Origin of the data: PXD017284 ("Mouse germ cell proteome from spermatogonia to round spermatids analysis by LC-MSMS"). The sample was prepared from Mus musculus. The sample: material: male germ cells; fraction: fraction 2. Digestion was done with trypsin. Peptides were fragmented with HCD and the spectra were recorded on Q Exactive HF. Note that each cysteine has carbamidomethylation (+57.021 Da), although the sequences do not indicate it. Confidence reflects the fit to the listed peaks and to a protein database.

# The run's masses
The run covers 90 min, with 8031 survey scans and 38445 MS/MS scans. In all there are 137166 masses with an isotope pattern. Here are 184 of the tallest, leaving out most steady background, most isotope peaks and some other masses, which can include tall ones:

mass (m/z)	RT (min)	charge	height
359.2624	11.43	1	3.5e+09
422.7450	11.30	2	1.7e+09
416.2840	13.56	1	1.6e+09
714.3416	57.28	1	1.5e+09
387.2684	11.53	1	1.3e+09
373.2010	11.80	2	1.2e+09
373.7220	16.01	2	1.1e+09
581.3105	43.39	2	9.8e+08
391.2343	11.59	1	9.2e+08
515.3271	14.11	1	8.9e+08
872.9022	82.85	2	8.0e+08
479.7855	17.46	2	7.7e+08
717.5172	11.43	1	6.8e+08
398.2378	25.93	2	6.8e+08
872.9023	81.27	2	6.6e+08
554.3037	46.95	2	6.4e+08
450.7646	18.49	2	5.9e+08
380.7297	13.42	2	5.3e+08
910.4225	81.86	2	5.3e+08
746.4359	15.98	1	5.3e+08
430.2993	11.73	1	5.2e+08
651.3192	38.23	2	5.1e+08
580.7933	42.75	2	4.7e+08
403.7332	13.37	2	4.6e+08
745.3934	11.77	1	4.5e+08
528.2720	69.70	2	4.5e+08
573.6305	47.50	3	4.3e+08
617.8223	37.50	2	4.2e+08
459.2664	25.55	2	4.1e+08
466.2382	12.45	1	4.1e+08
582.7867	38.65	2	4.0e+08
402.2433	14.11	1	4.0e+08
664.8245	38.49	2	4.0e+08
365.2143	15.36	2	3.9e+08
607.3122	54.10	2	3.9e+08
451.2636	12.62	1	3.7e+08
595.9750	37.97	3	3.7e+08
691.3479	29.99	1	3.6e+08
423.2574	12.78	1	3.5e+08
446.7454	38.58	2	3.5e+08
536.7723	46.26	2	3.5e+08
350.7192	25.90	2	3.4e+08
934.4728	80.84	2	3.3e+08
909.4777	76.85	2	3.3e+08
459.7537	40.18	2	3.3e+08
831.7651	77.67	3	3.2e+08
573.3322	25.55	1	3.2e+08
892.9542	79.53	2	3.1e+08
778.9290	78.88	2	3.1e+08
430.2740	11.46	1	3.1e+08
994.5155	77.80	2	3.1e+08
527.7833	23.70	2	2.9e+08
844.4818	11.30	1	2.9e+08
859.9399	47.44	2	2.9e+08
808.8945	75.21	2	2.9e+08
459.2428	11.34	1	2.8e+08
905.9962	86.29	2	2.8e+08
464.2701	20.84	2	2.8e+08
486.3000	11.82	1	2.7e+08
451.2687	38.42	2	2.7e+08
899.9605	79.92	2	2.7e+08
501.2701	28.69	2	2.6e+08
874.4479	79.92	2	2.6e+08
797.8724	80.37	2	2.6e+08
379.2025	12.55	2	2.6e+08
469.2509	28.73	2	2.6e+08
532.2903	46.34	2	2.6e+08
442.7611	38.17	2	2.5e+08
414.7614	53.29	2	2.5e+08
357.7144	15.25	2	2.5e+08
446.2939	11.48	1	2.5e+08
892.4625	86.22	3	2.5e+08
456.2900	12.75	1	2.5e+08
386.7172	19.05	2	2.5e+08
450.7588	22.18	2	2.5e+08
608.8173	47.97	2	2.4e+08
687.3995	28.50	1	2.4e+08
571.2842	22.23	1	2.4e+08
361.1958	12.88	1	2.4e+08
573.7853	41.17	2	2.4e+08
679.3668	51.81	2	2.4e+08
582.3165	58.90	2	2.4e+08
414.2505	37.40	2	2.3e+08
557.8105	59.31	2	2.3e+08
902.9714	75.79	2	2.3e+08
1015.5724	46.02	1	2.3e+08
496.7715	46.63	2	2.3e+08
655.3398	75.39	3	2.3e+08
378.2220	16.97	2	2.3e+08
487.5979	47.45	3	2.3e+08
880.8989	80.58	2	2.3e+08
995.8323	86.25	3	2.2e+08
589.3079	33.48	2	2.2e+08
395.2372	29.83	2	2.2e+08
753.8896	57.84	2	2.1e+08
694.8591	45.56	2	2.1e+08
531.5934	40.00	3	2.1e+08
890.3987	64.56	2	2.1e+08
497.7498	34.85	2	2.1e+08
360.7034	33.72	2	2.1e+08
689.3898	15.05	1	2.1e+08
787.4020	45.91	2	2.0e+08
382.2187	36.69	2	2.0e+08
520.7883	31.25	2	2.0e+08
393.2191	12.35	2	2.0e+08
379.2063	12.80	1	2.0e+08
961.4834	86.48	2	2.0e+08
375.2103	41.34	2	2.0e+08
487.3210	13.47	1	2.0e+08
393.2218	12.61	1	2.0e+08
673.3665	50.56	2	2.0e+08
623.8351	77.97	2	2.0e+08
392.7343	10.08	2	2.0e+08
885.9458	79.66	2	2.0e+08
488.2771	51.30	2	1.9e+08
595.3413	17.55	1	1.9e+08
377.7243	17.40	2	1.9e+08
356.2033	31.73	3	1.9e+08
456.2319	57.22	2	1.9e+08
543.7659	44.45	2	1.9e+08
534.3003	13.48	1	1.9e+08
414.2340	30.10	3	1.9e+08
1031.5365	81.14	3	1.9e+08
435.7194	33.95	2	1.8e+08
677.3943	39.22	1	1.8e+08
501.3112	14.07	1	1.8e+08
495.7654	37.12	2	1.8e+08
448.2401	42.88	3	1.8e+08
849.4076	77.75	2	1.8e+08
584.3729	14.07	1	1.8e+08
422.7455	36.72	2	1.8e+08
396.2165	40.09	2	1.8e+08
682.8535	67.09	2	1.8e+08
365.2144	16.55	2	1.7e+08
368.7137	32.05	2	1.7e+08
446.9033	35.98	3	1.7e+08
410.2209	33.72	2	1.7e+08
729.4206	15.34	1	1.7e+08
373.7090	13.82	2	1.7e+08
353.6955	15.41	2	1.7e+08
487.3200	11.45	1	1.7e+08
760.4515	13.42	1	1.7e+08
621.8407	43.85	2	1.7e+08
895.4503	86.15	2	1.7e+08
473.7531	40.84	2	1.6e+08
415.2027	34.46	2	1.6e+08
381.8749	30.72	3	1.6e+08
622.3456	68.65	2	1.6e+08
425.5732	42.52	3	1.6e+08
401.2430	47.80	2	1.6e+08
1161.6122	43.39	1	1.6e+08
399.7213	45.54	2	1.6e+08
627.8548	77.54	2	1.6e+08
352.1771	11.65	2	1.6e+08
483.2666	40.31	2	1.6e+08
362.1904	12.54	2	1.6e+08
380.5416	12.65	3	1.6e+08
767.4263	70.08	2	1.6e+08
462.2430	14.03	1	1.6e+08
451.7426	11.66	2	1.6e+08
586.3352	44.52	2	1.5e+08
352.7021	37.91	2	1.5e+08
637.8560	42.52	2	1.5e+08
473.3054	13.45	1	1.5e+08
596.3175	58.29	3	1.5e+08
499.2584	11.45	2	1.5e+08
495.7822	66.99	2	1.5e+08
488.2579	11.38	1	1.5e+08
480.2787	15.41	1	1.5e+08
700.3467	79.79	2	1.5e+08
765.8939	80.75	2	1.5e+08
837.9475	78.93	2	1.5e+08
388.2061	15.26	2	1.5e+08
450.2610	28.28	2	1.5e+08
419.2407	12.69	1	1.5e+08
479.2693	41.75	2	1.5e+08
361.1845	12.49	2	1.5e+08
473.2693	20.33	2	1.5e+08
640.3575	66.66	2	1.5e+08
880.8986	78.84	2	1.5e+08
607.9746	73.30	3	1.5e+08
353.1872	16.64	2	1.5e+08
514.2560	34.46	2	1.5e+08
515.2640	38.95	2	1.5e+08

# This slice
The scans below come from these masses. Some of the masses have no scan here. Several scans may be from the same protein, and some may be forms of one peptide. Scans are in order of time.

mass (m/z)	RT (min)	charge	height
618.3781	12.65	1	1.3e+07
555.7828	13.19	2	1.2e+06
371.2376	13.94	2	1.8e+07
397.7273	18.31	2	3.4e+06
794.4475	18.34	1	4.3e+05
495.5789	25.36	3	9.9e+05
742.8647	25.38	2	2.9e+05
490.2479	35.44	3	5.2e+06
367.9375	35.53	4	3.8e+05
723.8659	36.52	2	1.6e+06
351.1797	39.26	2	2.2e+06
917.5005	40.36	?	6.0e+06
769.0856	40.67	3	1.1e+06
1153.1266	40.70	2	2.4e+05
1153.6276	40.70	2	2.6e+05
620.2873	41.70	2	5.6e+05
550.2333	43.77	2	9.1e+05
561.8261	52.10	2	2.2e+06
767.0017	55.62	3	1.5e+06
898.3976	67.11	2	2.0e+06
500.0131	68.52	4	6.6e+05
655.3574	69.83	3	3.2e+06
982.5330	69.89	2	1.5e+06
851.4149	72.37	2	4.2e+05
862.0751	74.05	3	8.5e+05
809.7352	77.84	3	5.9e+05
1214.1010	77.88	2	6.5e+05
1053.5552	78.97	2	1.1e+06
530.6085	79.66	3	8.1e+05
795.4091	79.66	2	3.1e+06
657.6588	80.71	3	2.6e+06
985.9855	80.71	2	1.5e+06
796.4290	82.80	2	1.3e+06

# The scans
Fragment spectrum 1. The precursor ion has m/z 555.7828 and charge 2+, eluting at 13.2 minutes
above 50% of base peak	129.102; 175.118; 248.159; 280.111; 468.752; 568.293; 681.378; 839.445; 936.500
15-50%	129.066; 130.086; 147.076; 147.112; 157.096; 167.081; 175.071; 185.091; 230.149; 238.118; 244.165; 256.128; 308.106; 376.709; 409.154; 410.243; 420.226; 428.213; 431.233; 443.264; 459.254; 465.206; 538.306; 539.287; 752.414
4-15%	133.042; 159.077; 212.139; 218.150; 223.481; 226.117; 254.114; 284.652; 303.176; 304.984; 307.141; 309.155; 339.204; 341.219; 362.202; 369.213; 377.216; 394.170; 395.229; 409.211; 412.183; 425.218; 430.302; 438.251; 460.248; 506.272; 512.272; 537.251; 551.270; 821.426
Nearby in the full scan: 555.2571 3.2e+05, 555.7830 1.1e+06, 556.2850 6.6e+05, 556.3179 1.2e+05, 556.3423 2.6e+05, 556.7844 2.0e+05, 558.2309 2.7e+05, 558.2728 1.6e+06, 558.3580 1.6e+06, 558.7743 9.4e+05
What each peak is:
* 147.076 = a2+
* 157.096 = internal SP-CO
* 159.077 = internal SA
* 167.081 = internal SP-H2O
* 175.071 = b2+
* 175.118 = y1+
* 185.091 = internal SP
* 238.118 = internal PSA-H2O
* 254.114 = b3-H2O+
* 256.128 = internal PSA
* 303.176 = y2+
* 369.213 = internal PSAL
* 376.709 = y6++
* 412.183 = b5-H2O+
* 420.226 = y7++
* 431.233 = y3+
* 468.752 = y8++
* 506.272 = internal PSALH
* 512.272 = y9++
* 551.270 = y4-NH3+
* 568.293 = y4+
* 681.378 = y5+
* 752.414 = y6+
* 821.426 = y7-H2O+
* 839.445 = y7+
* 936.500 = y8+
Proposed sequence: SSPSALHQQR
Certainty: confident

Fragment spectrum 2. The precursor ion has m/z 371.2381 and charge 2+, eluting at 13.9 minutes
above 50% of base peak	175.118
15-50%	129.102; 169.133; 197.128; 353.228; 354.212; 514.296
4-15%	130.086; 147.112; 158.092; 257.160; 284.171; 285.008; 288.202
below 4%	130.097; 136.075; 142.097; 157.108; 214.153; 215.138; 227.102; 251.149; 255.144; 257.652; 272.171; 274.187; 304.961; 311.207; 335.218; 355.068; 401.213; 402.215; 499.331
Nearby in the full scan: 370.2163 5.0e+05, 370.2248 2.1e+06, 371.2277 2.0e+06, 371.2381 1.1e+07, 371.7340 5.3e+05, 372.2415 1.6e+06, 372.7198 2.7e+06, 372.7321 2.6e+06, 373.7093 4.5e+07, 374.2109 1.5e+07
What each peak is: no assignments
Proposed sequence: unassigned

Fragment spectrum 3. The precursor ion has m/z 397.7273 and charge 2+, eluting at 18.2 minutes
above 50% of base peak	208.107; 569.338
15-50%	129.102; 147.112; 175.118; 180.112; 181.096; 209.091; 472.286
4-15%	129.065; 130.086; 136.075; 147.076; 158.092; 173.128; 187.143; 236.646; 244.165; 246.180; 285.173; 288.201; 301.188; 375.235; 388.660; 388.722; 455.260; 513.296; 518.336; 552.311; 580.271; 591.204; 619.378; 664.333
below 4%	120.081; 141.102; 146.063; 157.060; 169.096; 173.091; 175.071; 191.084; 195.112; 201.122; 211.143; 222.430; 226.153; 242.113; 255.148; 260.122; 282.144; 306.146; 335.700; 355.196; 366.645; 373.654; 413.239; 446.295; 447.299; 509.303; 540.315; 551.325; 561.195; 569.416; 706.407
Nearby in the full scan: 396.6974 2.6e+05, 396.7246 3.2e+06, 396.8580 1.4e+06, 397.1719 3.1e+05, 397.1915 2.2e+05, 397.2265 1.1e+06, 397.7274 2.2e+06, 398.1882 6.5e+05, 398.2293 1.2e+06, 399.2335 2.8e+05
What each peak is:
* 158.092 = y1-NH3+
* 173.128 = internal SI-CO
* 175.118 = y1+
* 195.112 = internal PP
* 201.122 = internal SI
* 208.107 = b2-H2O+
* 209.091 = b2-NH3+
* 236.646 = y4++
* 282.144 = internal PPS
* 285.173 = y5++
* 288.201 = y2+
* 306.146 = b3-NH3+
* 375.235 = y3+
* 388.722 = prec-H2O++
* 455.260 = y4-NH3+
* 472.286 = y4+
* 551.325 = y5-H2O+
* 552.311 = y5-NH3+
* 569.338 = y5+
Proposed sequence: QPPPSIR
Certainty: confident

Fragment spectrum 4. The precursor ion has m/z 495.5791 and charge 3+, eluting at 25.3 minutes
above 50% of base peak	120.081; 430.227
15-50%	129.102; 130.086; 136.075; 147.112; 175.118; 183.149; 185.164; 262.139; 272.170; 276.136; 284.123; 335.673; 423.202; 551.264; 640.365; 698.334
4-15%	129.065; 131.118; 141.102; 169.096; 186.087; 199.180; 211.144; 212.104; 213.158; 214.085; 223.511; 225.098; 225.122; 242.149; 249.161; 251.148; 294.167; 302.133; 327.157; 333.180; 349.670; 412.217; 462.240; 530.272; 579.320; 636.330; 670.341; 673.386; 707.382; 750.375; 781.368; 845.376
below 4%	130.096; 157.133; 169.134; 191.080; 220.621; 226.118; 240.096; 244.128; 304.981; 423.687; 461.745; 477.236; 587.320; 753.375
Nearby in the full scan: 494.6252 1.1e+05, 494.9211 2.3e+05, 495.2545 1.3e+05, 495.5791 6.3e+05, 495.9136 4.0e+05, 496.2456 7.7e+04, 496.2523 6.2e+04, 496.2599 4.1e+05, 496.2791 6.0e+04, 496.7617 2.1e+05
What each peak is:
* 120.081 = imm F
* 129.102 = y1-H2O+
* 130.086 = y1-NH3+
* 141.102 = internal PA-CO
* 147.112 = y1+
* 169.096 = internal PA
* 183.149 = internal PI-CO
* 211.144 = internal PI
* 244.128 = y2-H2O+
* 262.139 = y2+
* 276.136 = b4++
* 284.123 = internal PAD
* 294.167 = b2+
* 333.180 = y3+
* 349.670 = b5++
* 412.217 = y4-H2O+
* 423.202 = b3+
* 430.227 = y4+
* 551.264 = b4+
* 640.365 = y6+
* 670.341 = a5+
* 698.334 = b5+
* 781.368 = b6-CH4SO+
* 845.376 = b6+
Proposed sequence: RHEQFM[+15.9949]PIPADK
Certainty: confident

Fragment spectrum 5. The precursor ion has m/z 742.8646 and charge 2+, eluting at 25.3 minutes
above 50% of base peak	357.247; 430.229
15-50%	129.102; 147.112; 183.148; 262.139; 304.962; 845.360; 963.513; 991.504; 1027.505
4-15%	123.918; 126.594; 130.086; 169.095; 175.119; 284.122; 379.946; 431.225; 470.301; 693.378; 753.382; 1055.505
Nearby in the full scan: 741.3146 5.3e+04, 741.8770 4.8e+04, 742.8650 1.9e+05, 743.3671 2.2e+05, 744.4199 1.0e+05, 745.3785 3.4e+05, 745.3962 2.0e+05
The same neutral mass as scan 4, in a different charge state and at about the same time. Shared peaks include scan 4's y1+, y2+ and y4+.
What each peak is:
* 129.102 = y1-H2O+
* 130.086 = y1-NH3+
* 147.112 = y1+
* 169.095 = internal PA
* 262.139 = y2+
* 284.122 = internal PAD
* 430.229 = y4+
* 991.504 = b8-CH4SO+
* 1027.505 = a8+
* 1055.505 = b8+
Proposed sequence: RHEQFM[+15.9949]PIPADK
Certainty: fairly confident

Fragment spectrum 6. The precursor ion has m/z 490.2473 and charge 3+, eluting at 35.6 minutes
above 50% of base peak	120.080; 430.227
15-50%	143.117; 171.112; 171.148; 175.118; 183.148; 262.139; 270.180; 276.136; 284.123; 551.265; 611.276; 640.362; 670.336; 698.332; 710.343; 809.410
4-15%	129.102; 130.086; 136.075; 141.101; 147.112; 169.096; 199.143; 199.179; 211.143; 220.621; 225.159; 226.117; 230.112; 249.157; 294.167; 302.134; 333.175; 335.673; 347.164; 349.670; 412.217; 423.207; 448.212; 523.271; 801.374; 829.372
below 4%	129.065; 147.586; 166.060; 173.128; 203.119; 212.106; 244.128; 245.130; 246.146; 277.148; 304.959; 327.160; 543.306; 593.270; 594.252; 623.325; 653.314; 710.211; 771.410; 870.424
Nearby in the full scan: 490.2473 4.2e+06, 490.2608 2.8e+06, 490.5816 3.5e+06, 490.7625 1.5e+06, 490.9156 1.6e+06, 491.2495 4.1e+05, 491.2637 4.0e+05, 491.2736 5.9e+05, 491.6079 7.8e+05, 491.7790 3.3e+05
Relative to scan 5, this peptide measures about 15.99 Da lighter. The peaks in common include that scan's y1+, y2+ and y4+.
What each peak is:
* 120.080 = imm F
* 129.102 = y1-H2O+
* 130.086 = y1-NH3+
* 141.101 = internal PA-CO
* 147.112 = y1+
* 147.586 = b2++
* 169.096 = internal PA
* 183.148 = internal PI-CO
* 211.143 = internal PI
* 212.106 = b3++
* 244.128 = y2-H2O+
* 262.139 = y2+
* 276.136 = b4++
* 284.123 = internal PAD
* 294.167 = b2+
* 333.175 = y3+
* 349.670 = b5++
* 412.217 = y4-H2O+
* 423.207 = b3+
* 430.227 = y4+
* 523.271 = a4+
* 543.306 = y5+
* 551.265 = b4+
* 640.362 = y6+
* 670.336 = a5+
* 698.332 = b5+
* 771.410 = y7+
* 801.374 = a6+
* 829.372 = b6+
Proposed sequence: RHEQFMPIPADK
Certainty: confident

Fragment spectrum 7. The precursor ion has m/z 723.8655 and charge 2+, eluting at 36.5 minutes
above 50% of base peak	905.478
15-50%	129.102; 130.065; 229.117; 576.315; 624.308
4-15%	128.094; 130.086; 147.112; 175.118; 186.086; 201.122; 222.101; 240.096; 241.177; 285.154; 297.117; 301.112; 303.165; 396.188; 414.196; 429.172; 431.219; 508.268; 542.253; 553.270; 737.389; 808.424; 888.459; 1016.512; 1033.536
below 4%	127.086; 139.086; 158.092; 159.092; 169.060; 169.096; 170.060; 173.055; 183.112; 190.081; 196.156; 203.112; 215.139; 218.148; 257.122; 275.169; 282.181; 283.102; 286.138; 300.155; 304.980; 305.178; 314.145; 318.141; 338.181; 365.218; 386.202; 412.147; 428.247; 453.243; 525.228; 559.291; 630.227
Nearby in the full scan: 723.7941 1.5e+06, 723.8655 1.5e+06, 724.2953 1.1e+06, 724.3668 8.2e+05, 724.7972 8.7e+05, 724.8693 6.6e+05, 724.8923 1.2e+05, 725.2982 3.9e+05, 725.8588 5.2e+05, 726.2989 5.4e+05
What each peak is:
* 158.092 = y1-NH3+
* 169.096 = internal PA
* 173.055 = internal N[+0.9840]G
* 175.118 = y1+
* 186.086 = internal GQ
* 201.122 = a2+
* 229.117 = b2+
* 257.122 = internal QQ
* 282.181 = internal PAL
* 286.138 = b3+
* 301.112 = internal N[+0.9840]GQ
* 314.145 = internal GQQ
* 338.181 = y2+
* 386.202 = a4+
* 396.188 = b4-H2O+
* 414.196 = b4+
* 429.172 = internal N[+0.9840]GQQ
* 453.243 = y8++
* 508.268 = y9-H2O++
* 525.228 = b5-NH3+
* 542.253 = b5+
* 553.270 = y4+
* 624.308 = y5+
* 737.389 = y6+
* 808.424 = y7+
* 888.459 = y8-NH3+
* 905.478 = y8+
* 1016.512 = y9-NH3+
* 1033.536 = y9+
Proposed sequence: LN[+0.9840]GQQPALASQYR
Certainty: confident

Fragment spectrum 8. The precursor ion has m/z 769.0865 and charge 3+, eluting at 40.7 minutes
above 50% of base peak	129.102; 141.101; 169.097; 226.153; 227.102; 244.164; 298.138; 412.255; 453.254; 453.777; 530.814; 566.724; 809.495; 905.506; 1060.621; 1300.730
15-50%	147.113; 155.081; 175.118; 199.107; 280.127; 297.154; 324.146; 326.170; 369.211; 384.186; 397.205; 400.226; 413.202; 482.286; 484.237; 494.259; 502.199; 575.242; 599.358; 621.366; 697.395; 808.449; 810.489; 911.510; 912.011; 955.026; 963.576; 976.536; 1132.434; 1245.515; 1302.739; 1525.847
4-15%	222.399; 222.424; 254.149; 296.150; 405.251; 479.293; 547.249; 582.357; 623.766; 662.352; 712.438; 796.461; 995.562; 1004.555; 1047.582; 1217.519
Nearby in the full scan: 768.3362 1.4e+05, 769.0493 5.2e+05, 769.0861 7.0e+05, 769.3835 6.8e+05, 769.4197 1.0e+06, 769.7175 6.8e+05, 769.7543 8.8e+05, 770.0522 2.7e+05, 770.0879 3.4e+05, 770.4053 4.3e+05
What each peak is:
* 129.102 = y1-H2O+
* 141.101 = a2+
* 147.113 = y1+
* 169.097 = b2+
* 226.153 = y2-H2O+
* 244.164 = y2+
* 254.149 = internal PGV
* 280.127 = b3-H2O+
* 297.154 = internal PAQ
* 298.138 = b3+
* 326.170 = internal PEV
* 369.211 = a4+
* 384.186 = internal SPAQ
* 397.205 = b4+
* 412.255 = y4+
* 413.202 = internal PEVS
* 453.254 = y9++
* 479.293 = internal PKPGV
* 484.237 = b5+
* 494.259 = b10-H2O++
* 582.357 = y6+
* 808.449 = y8+
* 905.506 = y9+
* 911.510 = y19++
* 912.011 = y19++ isotope
* 955.026 = y20++
* 976.536 = y10+
* 995.562 = y21-H2O++
* 1004.555 = y21++
* 1047.582 = y11+
* 1300.730 = y14+
* 1525.847 = y16+
Proposed sequence: APEVSPAQPKPGVAAPPEVAPAPK
Certainty: confident

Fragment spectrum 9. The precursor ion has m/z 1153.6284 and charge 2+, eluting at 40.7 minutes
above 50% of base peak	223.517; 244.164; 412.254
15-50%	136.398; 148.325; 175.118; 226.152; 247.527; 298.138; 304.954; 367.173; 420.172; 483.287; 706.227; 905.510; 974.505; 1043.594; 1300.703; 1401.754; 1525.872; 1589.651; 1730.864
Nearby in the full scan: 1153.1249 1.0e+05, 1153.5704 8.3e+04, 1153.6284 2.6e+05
What each peak is:
* 226.152 = y2-H2O+
* 244.164 = y2+
* 298.138 = b3+
* 412.254 = y4+
* 483.287 = y5+
* 905.510 = y9+
* 1300.703 = y14+
* 1525.872 = y16+
Proposed sequence: APEVSPAQPKPGVAAPPEVAPAPK picked at isotope +1
Certainty: fairly confident

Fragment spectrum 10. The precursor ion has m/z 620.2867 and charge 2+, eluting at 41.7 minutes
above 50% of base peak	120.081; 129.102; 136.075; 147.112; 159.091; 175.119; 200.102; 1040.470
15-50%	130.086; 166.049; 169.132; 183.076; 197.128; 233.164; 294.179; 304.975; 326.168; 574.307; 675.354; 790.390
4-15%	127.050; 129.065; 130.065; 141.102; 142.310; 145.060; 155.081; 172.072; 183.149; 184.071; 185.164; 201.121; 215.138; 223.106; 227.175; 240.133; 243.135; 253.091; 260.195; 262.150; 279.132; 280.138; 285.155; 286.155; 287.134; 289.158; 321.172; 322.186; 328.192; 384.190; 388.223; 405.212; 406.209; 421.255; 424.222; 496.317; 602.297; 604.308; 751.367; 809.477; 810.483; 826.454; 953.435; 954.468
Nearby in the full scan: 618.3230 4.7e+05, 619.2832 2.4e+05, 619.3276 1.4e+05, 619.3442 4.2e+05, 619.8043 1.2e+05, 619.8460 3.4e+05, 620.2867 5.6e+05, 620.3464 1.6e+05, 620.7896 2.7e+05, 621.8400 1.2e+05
What each peak is:
* 136.075 = imm Y
* 159.091 = imm W
* 175.119 = y1+
* 183.076 = b2-NH3+
* 200.102 = b2+
* 286.155 = internal WV
* 287.134 = b3+
* 289.158 = y2+
* 388.223 = y3+
* 574.307 = y4+
* 675.354 = y5+
* 790.390 = y6+
* 953.435 = y7+
* 1040.470 = y8+
Proposed sequence: AQSYDTWVNR
Certainty: confident

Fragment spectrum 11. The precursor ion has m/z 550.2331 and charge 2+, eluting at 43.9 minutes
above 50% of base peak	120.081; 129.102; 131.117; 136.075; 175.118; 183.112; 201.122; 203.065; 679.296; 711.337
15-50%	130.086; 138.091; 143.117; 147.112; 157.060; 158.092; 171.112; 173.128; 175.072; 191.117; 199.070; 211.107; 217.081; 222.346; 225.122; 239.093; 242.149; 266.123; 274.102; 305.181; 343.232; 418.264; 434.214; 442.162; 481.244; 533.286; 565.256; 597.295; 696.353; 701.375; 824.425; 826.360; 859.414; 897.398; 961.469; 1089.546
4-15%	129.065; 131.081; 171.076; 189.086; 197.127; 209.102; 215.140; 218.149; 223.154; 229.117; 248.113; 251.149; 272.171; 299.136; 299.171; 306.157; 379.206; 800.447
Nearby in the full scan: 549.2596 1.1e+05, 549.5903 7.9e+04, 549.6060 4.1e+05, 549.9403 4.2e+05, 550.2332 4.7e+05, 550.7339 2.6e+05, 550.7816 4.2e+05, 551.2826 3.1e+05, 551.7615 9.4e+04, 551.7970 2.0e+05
What each peak is:
* 120.081 = imm F
* 158.092 = y1-NH3+
* 175.072 = a2+
* 175.118 = y1+
* 203.065 = b2+
* 274.102 = b3+
* 306.157 = y2+
* 434.214 = y3+
* 565.256 = y4+
* 679.296 = y5+
* 826.360 = y6+
* 897.398 = y7+
Proposed sequence: SDAFNMQMR
Certainty: confident

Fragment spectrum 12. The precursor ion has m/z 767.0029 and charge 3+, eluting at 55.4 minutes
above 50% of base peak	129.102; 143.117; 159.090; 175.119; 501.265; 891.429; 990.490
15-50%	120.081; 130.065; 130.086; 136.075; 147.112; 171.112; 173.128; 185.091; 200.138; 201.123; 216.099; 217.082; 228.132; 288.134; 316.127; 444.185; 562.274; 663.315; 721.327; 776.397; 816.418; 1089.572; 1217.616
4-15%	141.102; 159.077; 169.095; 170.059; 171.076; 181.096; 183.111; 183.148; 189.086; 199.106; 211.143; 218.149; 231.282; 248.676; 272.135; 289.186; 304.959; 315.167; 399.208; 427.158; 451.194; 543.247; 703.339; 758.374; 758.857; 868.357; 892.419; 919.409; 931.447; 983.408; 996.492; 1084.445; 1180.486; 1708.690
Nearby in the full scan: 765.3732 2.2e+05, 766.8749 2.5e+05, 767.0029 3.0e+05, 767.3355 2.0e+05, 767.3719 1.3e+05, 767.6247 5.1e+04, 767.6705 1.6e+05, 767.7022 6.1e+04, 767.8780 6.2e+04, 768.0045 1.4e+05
What each peak is: no assignments
Proposed sequence: unknown

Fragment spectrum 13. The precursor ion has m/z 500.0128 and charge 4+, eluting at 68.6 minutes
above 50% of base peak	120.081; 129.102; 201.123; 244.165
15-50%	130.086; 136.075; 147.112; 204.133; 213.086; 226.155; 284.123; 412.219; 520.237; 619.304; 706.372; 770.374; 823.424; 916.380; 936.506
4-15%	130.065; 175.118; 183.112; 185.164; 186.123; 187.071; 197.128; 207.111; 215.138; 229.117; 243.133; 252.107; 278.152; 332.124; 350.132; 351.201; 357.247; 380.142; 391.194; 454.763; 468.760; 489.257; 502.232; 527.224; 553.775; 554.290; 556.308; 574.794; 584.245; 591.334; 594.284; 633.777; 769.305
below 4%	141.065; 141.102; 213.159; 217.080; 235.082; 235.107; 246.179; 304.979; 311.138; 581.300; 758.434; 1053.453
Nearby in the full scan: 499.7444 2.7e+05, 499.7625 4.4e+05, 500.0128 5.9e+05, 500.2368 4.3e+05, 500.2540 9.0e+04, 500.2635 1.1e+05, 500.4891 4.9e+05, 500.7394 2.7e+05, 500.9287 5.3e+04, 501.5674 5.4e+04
What each peak is:
* 120.081 = imm F
* 129.102 = y1-H2O+
* 130.086 = y1-NH3+
* 147.112 = y1+
* 226.155 = y2-H2O+
* 244.165 = y2+
* 284.123 = internal PDA
* 332.124 = internal DSF-H2O
* 350.132 = internal DSF
* 357.247 = y3+
* 412.219 = b7++
* 468.760 = b8++
* 574.794 = b10++
* 581.300 = b5+
* 706.372 = y6+
* 823.424 = b7+
* 936.506 = b8+
Proposed sequence: TKDVHLEIPDAADSFIPK picked at isotope +1
Certainty: fairly confident

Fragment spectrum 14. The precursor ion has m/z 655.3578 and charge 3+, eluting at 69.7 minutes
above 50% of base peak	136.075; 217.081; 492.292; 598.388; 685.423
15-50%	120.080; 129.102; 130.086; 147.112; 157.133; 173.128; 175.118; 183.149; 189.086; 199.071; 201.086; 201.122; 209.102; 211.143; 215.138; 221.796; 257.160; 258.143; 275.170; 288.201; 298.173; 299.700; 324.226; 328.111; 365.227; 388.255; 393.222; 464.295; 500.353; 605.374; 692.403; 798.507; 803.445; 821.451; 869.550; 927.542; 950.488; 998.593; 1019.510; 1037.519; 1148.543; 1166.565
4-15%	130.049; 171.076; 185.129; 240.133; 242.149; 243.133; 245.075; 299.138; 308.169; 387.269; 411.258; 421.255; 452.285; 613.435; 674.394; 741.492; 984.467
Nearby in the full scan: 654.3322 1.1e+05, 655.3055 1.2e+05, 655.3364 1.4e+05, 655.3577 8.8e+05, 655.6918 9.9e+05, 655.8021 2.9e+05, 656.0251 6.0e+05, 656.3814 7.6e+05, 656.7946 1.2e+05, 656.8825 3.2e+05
What each peak is:
* 129.102 = y1-H2O+
* 130.086 = y1-NH3+
* 147.112 = y1+
* 157.133 = a2+
* 173.128 = internal LS-CO
* 183.149 = internal PL-CO
* 185.129 = b2+
* 189.086 = internal SE-CO
* 199.071 = internal SE-H2O
* 201.122 = internal LS
* 209.102 = internal AH
* 211.143 = internal PL
* 215.138 = internal EL-CO
* 217.081 = internal SE
* 242.149 = internal LQ
* 243.133 = internal EL
* 257.160 = y2-H2O+
* 258.143 = y2-NH3+
* 275.170 = y2+
* 298.173 = internal LSP
* 299.700 = y5++
* 308.169 = internal AHV
* 324.226 = internal PLL
* 365.227 = a4+
* 388.255 = y3+
* 393.222 = b4+
* 411.258 = internal LSPL
* 421.255 = internal LAHV
* 452.285 = internal PLLQ
* 464.295 = a5+
* 492.292 = b5+
* 598.388 = y5+
* 605.374 = b6+
* 674.394 = b7-H2O+
* 685.423 = y6+
* 692.403 = b7+
* 798.507 = y7+
* 803.445 = b8-H2O+
* 821.451 = b8+
* 927.542 = y8+
* 950.488 = b9+
* 1019.510 = b10-H2O+
* 1037.519 = b10+
* 1148.543 = b11-H2O+
* 1166.565 = b11+
Proposed sequence: ALAHVLSEESELSPLLQK
Certainty: confident

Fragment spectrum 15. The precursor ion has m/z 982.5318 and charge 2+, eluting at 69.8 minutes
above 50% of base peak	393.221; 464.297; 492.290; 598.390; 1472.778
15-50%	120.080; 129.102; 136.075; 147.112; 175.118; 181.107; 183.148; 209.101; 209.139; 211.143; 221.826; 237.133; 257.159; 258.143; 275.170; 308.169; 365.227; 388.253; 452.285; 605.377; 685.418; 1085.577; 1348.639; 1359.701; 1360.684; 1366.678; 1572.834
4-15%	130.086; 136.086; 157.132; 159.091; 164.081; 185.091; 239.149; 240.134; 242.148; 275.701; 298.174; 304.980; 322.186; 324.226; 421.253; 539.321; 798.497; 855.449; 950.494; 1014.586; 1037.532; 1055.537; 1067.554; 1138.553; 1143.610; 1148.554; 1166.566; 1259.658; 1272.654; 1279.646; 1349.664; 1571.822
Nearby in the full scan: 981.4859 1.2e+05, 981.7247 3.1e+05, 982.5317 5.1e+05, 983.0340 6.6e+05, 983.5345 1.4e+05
The same neutral mass as scan 14, in a different charge state and at about the same time. Recurring here: scan 14's b10+, b11+, y1+, y2+, y3+, y5+, y6+ and y7+.
What each peak is:
* 129.102 = y1-H2O+
* 130.086 = y1-NH3+
* 147.112 = y1+
* 157.132 = a2+
* 181.107 = internal AH-CO
* 183.148 = internal PL-CO
* 185.091 = internal SP
* 209.101 = internal AH
* 209.139 = internal HV-CO
* 211.143 = internal PL
* 237.133 = internal HV
* 242.148 = internal LQ
* 257.159 = y2-H2O+
* 258.143 = y2-NH3+
* 275.170 = y2+
* 298.174 = internal LSP
* 308.169 = internal AHV
* 322.186 = internal LAH
* 324.226 = internal PLL
* 365.227 = a4+
* 388.253 = y3+
* 393.221 = b4+
* 421.253 = internal LAHV
* 452.285 = internal PLLQ
* 464.297 = a5+
* 492.290 = b5+
* 598.390 = y5+
* 605.377 = b6+
* 685.418 = y6+
* 798.497 = y7+
* 950.494 = b9+
* 1014.586 = y9+
* 1037.532 = b10+
* 1143.610 = y10+
* 1148.554 = b11-H2O+
* 1166.566 = b11+
* 1272.654 = y11+
* 1279.646 = b12+
* 1359.701 = y12+
* 1366.678 = b13+
* 1472.778 = y13+
* 1571.822 = y14+
* 1572.834 = y14+ isotope
Proposed sequence: ALAHVLSEESELSPLLQK
Certainty: confident

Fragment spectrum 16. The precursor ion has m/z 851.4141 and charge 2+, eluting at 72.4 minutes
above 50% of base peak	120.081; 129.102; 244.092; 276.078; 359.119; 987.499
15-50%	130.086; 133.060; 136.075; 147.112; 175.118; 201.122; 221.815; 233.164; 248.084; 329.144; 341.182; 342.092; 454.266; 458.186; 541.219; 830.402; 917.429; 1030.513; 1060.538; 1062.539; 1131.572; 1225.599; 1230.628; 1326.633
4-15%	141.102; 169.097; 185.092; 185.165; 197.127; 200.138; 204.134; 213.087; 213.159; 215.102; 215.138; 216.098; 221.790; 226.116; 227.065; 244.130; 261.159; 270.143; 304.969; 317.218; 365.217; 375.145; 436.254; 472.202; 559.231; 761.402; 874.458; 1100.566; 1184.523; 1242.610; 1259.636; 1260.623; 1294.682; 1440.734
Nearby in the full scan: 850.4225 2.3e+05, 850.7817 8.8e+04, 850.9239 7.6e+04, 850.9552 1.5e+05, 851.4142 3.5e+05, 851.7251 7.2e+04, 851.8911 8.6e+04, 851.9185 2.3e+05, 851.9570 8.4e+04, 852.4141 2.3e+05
What each peak is:
* 120.081 = imm F
* 129.102 = y1-H2O+
* 130.086 = y1-NH3+
* 136.075 = imm Y
* 147.112 = y1+
* 200.138 = y2-H2O+
* 201.122 = y2-NH3+
* 216.098 = a2+
* 227.065 = b2-NH3+
* 244.092 = b2+
* 342.092 = b3-NH3+
* 359.119 = b3+
* 365.217 = y3+
* 472.202 = b4+
* 541.219 = b5-H2O+
* 559.231 = b5+
* 830.402 = y7+
* 917.429 = y8+
* 1030.513 = y9+
* 1230.628 = y11+
* 1440.734 = y13-H2O+
Proposed sequence: DQDISILSSSYQFAK
Certainty: confident
Probably co-isolated: VDNIQAGELTEGIWR, charge 2, m/z 850.93; its peaks: y1+ 175.118, b2+ 215.102, b3+ 329.144, y9+ 1060.538, y10+ 1131.572, y11+ 1259.636

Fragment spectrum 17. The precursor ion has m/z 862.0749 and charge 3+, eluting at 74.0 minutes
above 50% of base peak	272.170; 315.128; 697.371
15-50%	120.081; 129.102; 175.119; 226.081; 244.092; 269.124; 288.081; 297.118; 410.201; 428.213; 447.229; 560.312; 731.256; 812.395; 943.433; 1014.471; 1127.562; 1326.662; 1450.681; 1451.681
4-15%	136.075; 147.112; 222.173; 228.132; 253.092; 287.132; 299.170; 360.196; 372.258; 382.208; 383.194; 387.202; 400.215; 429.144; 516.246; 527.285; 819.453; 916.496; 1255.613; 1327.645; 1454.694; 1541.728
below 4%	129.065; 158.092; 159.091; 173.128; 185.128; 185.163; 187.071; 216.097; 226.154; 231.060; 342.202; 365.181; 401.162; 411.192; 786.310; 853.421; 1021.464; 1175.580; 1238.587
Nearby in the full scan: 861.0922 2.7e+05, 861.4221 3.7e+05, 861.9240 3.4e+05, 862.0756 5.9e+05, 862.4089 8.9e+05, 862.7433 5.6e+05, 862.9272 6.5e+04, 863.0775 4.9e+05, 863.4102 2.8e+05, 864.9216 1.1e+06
What each peak is:
* 158.092 = y1-NH3+
* 175.119 = y1+
* 185.128 = internal AL
* 187.071 = internal AD
* 216.097 = a2+
* 226.081 = b2-H2O+
* 228.132 = internal VQ
* 244.092 = b2+
* 253.092 = internal N[+0.9840]H
* 287.132 = a3+
* 297.118 = b3-H2O+
* 299.170 = internal NAL
* 315.128 = b3+
* 360.196 = y3+
* 400.215 = a4+
* 410.201 = b4-H2O+
* 411.192 = b4-NH3+
* 428.213 = b4+
* 447.229 = y4+
* 527.285 = b5+
* 560.312 = y5+
* 697.371 = y6+
* 812.395 = y7+
* 943.433 = y8+
* 1014.471 = y9+
* 1127.562 = y10+
* 1238.587 = y11-NH3+
* 1255.613 = y11+
* 1326.662 = y12+
* 1454.694 = y13+
* 1541.728 = y14+
Proposed sequence: ENALVQMADASQAQLAMN[+0.9840]HLSGQR
Certainty: confident

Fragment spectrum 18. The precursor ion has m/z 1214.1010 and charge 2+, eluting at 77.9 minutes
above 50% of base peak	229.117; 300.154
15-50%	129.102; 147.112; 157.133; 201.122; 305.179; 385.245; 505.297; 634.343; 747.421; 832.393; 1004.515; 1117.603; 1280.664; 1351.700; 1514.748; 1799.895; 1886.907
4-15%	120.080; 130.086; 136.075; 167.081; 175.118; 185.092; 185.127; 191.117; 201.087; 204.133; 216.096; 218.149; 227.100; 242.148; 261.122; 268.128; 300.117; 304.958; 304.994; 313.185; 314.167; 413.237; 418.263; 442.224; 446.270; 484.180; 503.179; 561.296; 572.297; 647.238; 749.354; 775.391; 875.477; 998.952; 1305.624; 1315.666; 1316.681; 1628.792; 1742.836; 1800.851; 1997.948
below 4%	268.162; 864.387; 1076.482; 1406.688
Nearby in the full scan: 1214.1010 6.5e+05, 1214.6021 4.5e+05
What each peak is:
* 129.102 = y1-H2O+
* 130.086 = y1-NH3+
* 136.075 = imm Y
* 147.112 = y1+
* 157.133 = internal AI-CO
* 185.127 = internal AI
* 201.087 = internal EA
* 201.122 = a2+
* 216.096 = internal QS
* 218.149 = y2+
* 229.117 = b2+
* 242.148 = internal IQ
* 300.154 = b3+
* 305.179 = y3+
* 313.185 = internal AIQ
* 314.167 = internal EAI
* 385.245 = a4+
* 413.237 = b4+
* 418.263 = y4+
* 442.224 = internal EAIQ
* 505.297 = y5+
* 634.343 = y6+
* 747.421 = y7+
* 875.477 = y8+
* 1004.515 = y9+
* 1076.482 = b10+
* 1117.603 = y10+
* 1280.664 = y11+
* 1351.700 = y12+
* 1514.748 = y13+
* 1628.792 = y14+
* 1742.836 = y15+
* 1886.907 = y17+
* 1997.948 = y18-NH3+
Proposed sequence: VEAIQSGNNYAYLEQLESLSAK
Certainty: confident

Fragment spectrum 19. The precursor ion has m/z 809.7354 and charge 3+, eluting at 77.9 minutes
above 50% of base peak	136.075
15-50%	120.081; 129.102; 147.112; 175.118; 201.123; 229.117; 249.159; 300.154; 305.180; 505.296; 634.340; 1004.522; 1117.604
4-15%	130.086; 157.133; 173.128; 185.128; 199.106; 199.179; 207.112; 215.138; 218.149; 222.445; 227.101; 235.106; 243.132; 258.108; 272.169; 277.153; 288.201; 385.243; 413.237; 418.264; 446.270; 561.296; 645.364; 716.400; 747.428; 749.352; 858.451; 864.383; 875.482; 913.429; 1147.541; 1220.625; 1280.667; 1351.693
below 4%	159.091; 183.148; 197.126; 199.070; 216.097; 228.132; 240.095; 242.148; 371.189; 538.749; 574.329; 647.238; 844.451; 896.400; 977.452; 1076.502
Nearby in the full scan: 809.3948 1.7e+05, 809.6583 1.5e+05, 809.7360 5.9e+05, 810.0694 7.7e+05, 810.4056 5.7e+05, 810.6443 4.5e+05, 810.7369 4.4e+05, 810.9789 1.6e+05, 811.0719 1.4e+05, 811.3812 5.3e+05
Same neutral mass as scan 18, at another charge and at about the same time. Recurring here: that scan's y5+, y6+, y7+, y8+, y9+, y10+, y11+ and y12+.
What each peak is:
* 129.102 = y1-H2O+
* 130.086 = y1-NH3+
* 136.075 = imm Y
* 147.112 = y1+
* 157.133 = internal AI-CO
* 185.128 = internal AI
* 201.123 = a2+
* 207.112 = internal YA-CO
* 215.138 = internal LE-CO
* 216.097 = internal QS
* 218.149 = y2+
* 229.117 = b2+
* 235.106 = internal YA
* 240.095 = internal EQ-H2O
* 242.148 = internal IQ
* 243.132 = internal LE
* 249.159 = internal YL-CO
* 258.108 = internal EQ
* 277.153 = internal YL
* 300.154 = b3+
* 305.180 = y3+
* 371.189 = internal LEQ
* 385.243 = a4+
* 413.237 = b4+
* 418.264 = y4+
* 505.296 = y5+
* 634.340 = y6+
* 747.428 = y7+
* 858.451 = y8-NH3+
* 875.482 = y8+
* 896.400 = b9-NH3+
* 913.429 = b9+
* 1004.522 = y9+
* 1076.502 = b10+
* 1117.604 = y10+
* 1147.541 = b11+
* 1280.667 = y11+
* 1351.693 = y12+
Proposed sequence: VEAIQSGNNYAYLEQLESLSAK
Certainty: confident

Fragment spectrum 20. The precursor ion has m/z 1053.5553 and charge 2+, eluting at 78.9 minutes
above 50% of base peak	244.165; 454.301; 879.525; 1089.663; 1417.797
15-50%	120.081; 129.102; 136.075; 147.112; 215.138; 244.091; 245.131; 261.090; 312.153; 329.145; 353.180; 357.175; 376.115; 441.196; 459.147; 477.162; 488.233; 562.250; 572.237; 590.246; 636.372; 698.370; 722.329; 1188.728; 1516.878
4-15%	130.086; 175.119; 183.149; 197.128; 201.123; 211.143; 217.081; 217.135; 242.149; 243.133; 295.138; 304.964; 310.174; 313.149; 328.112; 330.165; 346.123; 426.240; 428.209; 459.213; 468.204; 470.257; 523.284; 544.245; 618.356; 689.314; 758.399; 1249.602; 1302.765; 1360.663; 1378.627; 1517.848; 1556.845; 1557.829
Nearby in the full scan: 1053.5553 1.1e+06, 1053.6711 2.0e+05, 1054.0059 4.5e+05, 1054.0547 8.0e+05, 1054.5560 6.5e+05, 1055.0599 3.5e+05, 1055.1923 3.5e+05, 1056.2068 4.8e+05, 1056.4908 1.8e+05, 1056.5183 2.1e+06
What each peak is:
* 129.102 = y1-H2O+
* 130.086 = y1-NH3+
* 147.112 = y1+
* 183.149 = internal PL-CO
* 197.128 = internal VP
* 211.143 = internal PL
* 215.138 = internal TL
* 217.081 = internal DT
* 244.165 = y2+
* 261.090 = b2+
* 295.138 = internal PNT-H2O
* 312.153 = internal DTL-H2O
* 313.149 = internal PNT
* 328.112 = internal EDT-H2O
* 329.145 = internal VN[+0.9840]N
* 330.165 = internal DTL
* 346.123 = internal EDT
* 376.115 = b3+
* 428.209 = internal VN[+0.9840]NV
* 454.301 = y4+
* 477.162 = b4+
* 523.284 = internal PLPNT
* 562.250 = a5+
* 572.237 = b5-H2O+
* 590.246 = b5+
* 636.372 = internal PLPNTL
* 689.314 = b6+
* 879.525 = y8+
* 1089.663 = y10+
* 1188.728 = y11+
* 1302.765 = y12+
* 1417.797 = y13+
* 1516.878 = y14+
Proposed sequence: MEDTLVN[+0.9840]NVPLPNTLPLPK
Certainty: fairly confident
Next best: MEDTLVNN[+0.9840]VPLPNTLPLPK, doubtful

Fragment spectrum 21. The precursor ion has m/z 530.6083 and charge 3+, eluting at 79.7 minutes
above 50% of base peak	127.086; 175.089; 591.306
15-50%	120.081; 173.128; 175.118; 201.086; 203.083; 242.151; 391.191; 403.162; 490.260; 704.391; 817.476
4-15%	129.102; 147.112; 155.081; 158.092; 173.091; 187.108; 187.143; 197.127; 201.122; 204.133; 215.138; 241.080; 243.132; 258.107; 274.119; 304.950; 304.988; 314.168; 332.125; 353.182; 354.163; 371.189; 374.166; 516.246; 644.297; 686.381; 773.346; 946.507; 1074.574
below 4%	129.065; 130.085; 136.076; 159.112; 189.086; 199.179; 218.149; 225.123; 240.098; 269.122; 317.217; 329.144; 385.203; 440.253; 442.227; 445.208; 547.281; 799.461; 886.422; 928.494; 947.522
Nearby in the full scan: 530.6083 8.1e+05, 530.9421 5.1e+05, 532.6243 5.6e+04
What each peak is:
* 158.092 = y1-NH3+
* 159.112 = internal VS-CO
* 173.091 = internal AE-CO
* 173.128 = internal TV-CO
* 175.089 = a2+
* 175.118 = y1+
* 187.108 = internal VS
* 187.143 = internal LT-CO
* 197.127 = internal LT-H2O
* 201.086 = internal AE
* 201.122 = internal TV
* 203.083 = b2+
* 215.138 = internal LT
* 225.123 = internal EL-H2O
* 240.098 = internal QE-H2O
* 243.132 = internal EL
* 258.107 = internal QE
* 274.119 = b3+
* 314.168 = internal AEL
* 332.125 = internal MAE
* 353.182 = internal ELQ-H2O
* 371.189 = internal ELQ
* 374.166 = y3-NH3+
* 391.191 = y3+
* 403.162 = b4+
* 442.227 = internal AELQ
* 445.208 = internal MAEL
* 490.260 = y4+
* 516.246 = b5+
* 591.306 = y5+
* 644.297 = b6+
* 686.381 = y6-H2O+
* 704.391 = y6+
* 773.346 = b7+
* 799.461 = y7-H2O+
* 817.476 = y7+
* 886.422 = b8+
* 946.507 = y8+
* 1074.574 = y9+
Proposed sequence: AMAELQELLTVSER
Certainty: confident

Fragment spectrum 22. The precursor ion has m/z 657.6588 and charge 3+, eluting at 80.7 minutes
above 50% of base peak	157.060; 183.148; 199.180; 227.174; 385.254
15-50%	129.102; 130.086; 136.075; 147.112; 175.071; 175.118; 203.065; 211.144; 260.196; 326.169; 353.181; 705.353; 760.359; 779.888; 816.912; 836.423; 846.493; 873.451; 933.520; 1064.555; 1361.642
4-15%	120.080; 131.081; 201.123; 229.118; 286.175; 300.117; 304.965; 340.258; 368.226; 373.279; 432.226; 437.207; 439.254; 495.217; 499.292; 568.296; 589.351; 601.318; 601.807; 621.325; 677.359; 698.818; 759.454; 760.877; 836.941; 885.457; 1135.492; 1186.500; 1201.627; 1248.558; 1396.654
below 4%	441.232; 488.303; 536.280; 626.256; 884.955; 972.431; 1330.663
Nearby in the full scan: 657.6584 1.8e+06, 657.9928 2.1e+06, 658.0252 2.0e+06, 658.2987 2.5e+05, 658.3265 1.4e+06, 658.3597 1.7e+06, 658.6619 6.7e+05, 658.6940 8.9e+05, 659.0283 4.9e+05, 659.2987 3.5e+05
What each peak is:
* 129.102 = y1-H2O+
* 130.086 = y1-NH3+
* 147.112 = y1+
* 175.071 = a2+
* 203.065 = b2+
* 260.196 = y2+
* 286.175 = y5-H2O++
* 300.117 = b3+
* 326.169 = internal DPI
* 373.279 = y3+
* 439.254 = internal PIDI
* 488.303 = y4+
* 495.217 = internal DIEH
* 568.296 = internal PIDIE
* 589.351 = y5+
* 601.318 = y11++
* 626.256 = b12-H2O++
* 705.353 = internal PIDIEH
* 759.454 = y7+
* 779.888 = y14++
* 836.423 = y15++
* 846.493 = y8+
* 884.955 = y16++
* 933.520 = y9+
* 1064.555 = y10+
* 1201.627 = y11+
* 1330.663 = y12+
Proposed sequence: SDPIDIEHMSSGLTDLLK
Certainty: confident

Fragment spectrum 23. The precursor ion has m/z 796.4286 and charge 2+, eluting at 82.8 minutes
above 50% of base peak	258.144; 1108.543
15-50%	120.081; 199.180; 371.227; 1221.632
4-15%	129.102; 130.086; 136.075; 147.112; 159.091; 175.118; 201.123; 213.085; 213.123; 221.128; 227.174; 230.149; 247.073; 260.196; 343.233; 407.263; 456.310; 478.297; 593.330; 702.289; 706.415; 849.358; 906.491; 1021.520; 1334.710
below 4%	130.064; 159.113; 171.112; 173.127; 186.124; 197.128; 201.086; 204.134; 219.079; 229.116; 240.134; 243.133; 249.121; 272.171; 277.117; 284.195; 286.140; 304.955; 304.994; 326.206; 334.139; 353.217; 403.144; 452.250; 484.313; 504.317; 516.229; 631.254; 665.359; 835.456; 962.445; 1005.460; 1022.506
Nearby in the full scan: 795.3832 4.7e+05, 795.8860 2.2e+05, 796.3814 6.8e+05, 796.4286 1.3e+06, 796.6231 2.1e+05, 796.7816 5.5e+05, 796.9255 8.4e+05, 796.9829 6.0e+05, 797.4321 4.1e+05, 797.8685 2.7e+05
What each peak is:
* 120.081 = imm F
* 129.102 = y1-H2O+
* 130.086 = y1-NH3+
* 147.112 = y1+
* 171.112 = internal GI
* 173.127 = internal IS-CO
* 199.180 = internal IL-CO
* 201.086 = internal AE
* 201.123 = internal IS
* 227.174 = internal IL
* 229.116 = internal LD
* 230.149 = a3+
* 240.134 = b3-H2O+
* 243.133 = internal EL
* 258.144 = b3+
* 260.196 = y2+
* 284.195 = internal GIL
* 334.139 = internal DAF
* 343.233 = a4+
* 353.217 = b4-H2O+
* 371.227 = b4+
* 403.144 = internal SDAE
* 407.263 = y3+
* 478.297 = y4+
* 484.313 = b5+
* 593.330 = y5+
* 706.415 = y6+
* 835.456 = y7+
* 906.491 = y8+
* 1021.520 = y9+
* 1108.543 = y10+
* 1221.632 = y11+
* 1334.710 = y12+
Proposed sequence: SGILISDAELDAFLK
Certainty: confident

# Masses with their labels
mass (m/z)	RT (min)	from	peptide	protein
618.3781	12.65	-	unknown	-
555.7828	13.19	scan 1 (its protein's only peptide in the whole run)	SSPSALHQQR	Cramp1 (rests on one peptide)
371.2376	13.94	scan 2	unknown	-
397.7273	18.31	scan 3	QPPPSIR	Prrc2c
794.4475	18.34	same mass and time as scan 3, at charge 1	QPPPSIR	Prrc2c
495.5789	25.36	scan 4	RHEQFM[+15.9949]PIPADK	Prrc2c
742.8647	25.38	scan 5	RHEQFM[+15.9949]PIPADK	Prrc2c
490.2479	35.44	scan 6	RHEQFMPIPADK	Prrc2c
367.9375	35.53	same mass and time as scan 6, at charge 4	RHEQFMPIPADK	Prrc2c
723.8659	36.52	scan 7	LN[+0.9840]GQQPALASQYR	Prrc2c
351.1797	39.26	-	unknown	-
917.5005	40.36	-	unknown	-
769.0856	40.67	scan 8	APEVSPAQPKPGVAAPPEVAPAPK	Prrc2c
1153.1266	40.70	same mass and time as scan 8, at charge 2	APEVSPAQPKPGVAAPPEVAPAPK	Prrc2c
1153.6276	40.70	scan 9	APEVSPAQPKPGVAAPPEVAPAPK picked at isotope +1	Prrc2c
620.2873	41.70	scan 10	AQSYDTWVNR	Kdm5a
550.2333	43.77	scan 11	SDAFNMQMR	Kdm5a
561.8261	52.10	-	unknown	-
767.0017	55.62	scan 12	unknown	-
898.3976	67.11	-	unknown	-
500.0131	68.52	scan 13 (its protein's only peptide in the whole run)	TKDVHLEIPDAADSFIPK picked at isotope +1	Relch (rests on one peptide)
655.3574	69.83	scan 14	ALAHVLSEESELSPLLQK	Scfd2
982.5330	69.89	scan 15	ALAHVLSEESELSPLLQK	Scfd2
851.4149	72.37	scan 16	DQDISILSSSYQFAK	Zfyve16
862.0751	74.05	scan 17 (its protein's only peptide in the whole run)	ENALVQMADASQAQLAMN[+0.9840]HLSGQR	Ptbp3 (rests on one peptide)
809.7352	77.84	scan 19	VEAIQSGNNYAYLEQLESLSAK	Kdm5a
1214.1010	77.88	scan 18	VEAIQSGNNYAYLEQLESLSAK	Kdm5a
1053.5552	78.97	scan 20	MEDTLVN[+0.9840]NVPLPNTLPLPK (site uncertain)	Prrc2c
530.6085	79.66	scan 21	AMAELQELLTVSER	Kdm5a
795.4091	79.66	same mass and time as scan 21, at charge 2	AMAELQELLTVSER	Kdm5a
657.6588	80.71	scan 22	SDPIDIEHMSSGLTDLLK	Scfd2
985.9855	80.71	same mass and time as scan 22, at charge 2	SDPIDIEHMSSGLTDLLK	Scfd2
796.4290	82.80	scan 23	SGILISDAELDAFLK	Zfyve16

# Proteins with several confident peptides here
- Scans 3, 4, 5, 6, 7, 8, 9 and 20: 5 peptides of Protein PRRC2C (Prrc2c, Q3TLH4). These scans cover residues 98-121, 231-243, 1366-1377, 1905-1911 and 2160-2178 of its 2846 residues.
- Scans 10, 11, 18, 19 and 21: 4 peptides of Lysine-specific demethylase 5A (Kdm5a, Q3UXZ9). These scans cover residues 272-280, 736-745, 941-954 and 1008-1029 of its 1690 residues.
- Scans 14, 15 and 22: 2 peptides of Sec1 family domain-containing protein 2 (Scfd2, Q8BTY8). These scans cover residues 501-518 and 589-606 of its 684 residues.
- Scans 16 and 23: 2 peptides of Zinc finger FYVE domain-containing protein 16 (Zfyve16, Q80U44). These scans cover residues 513-527 and 1426-1440 of its 1528 residues.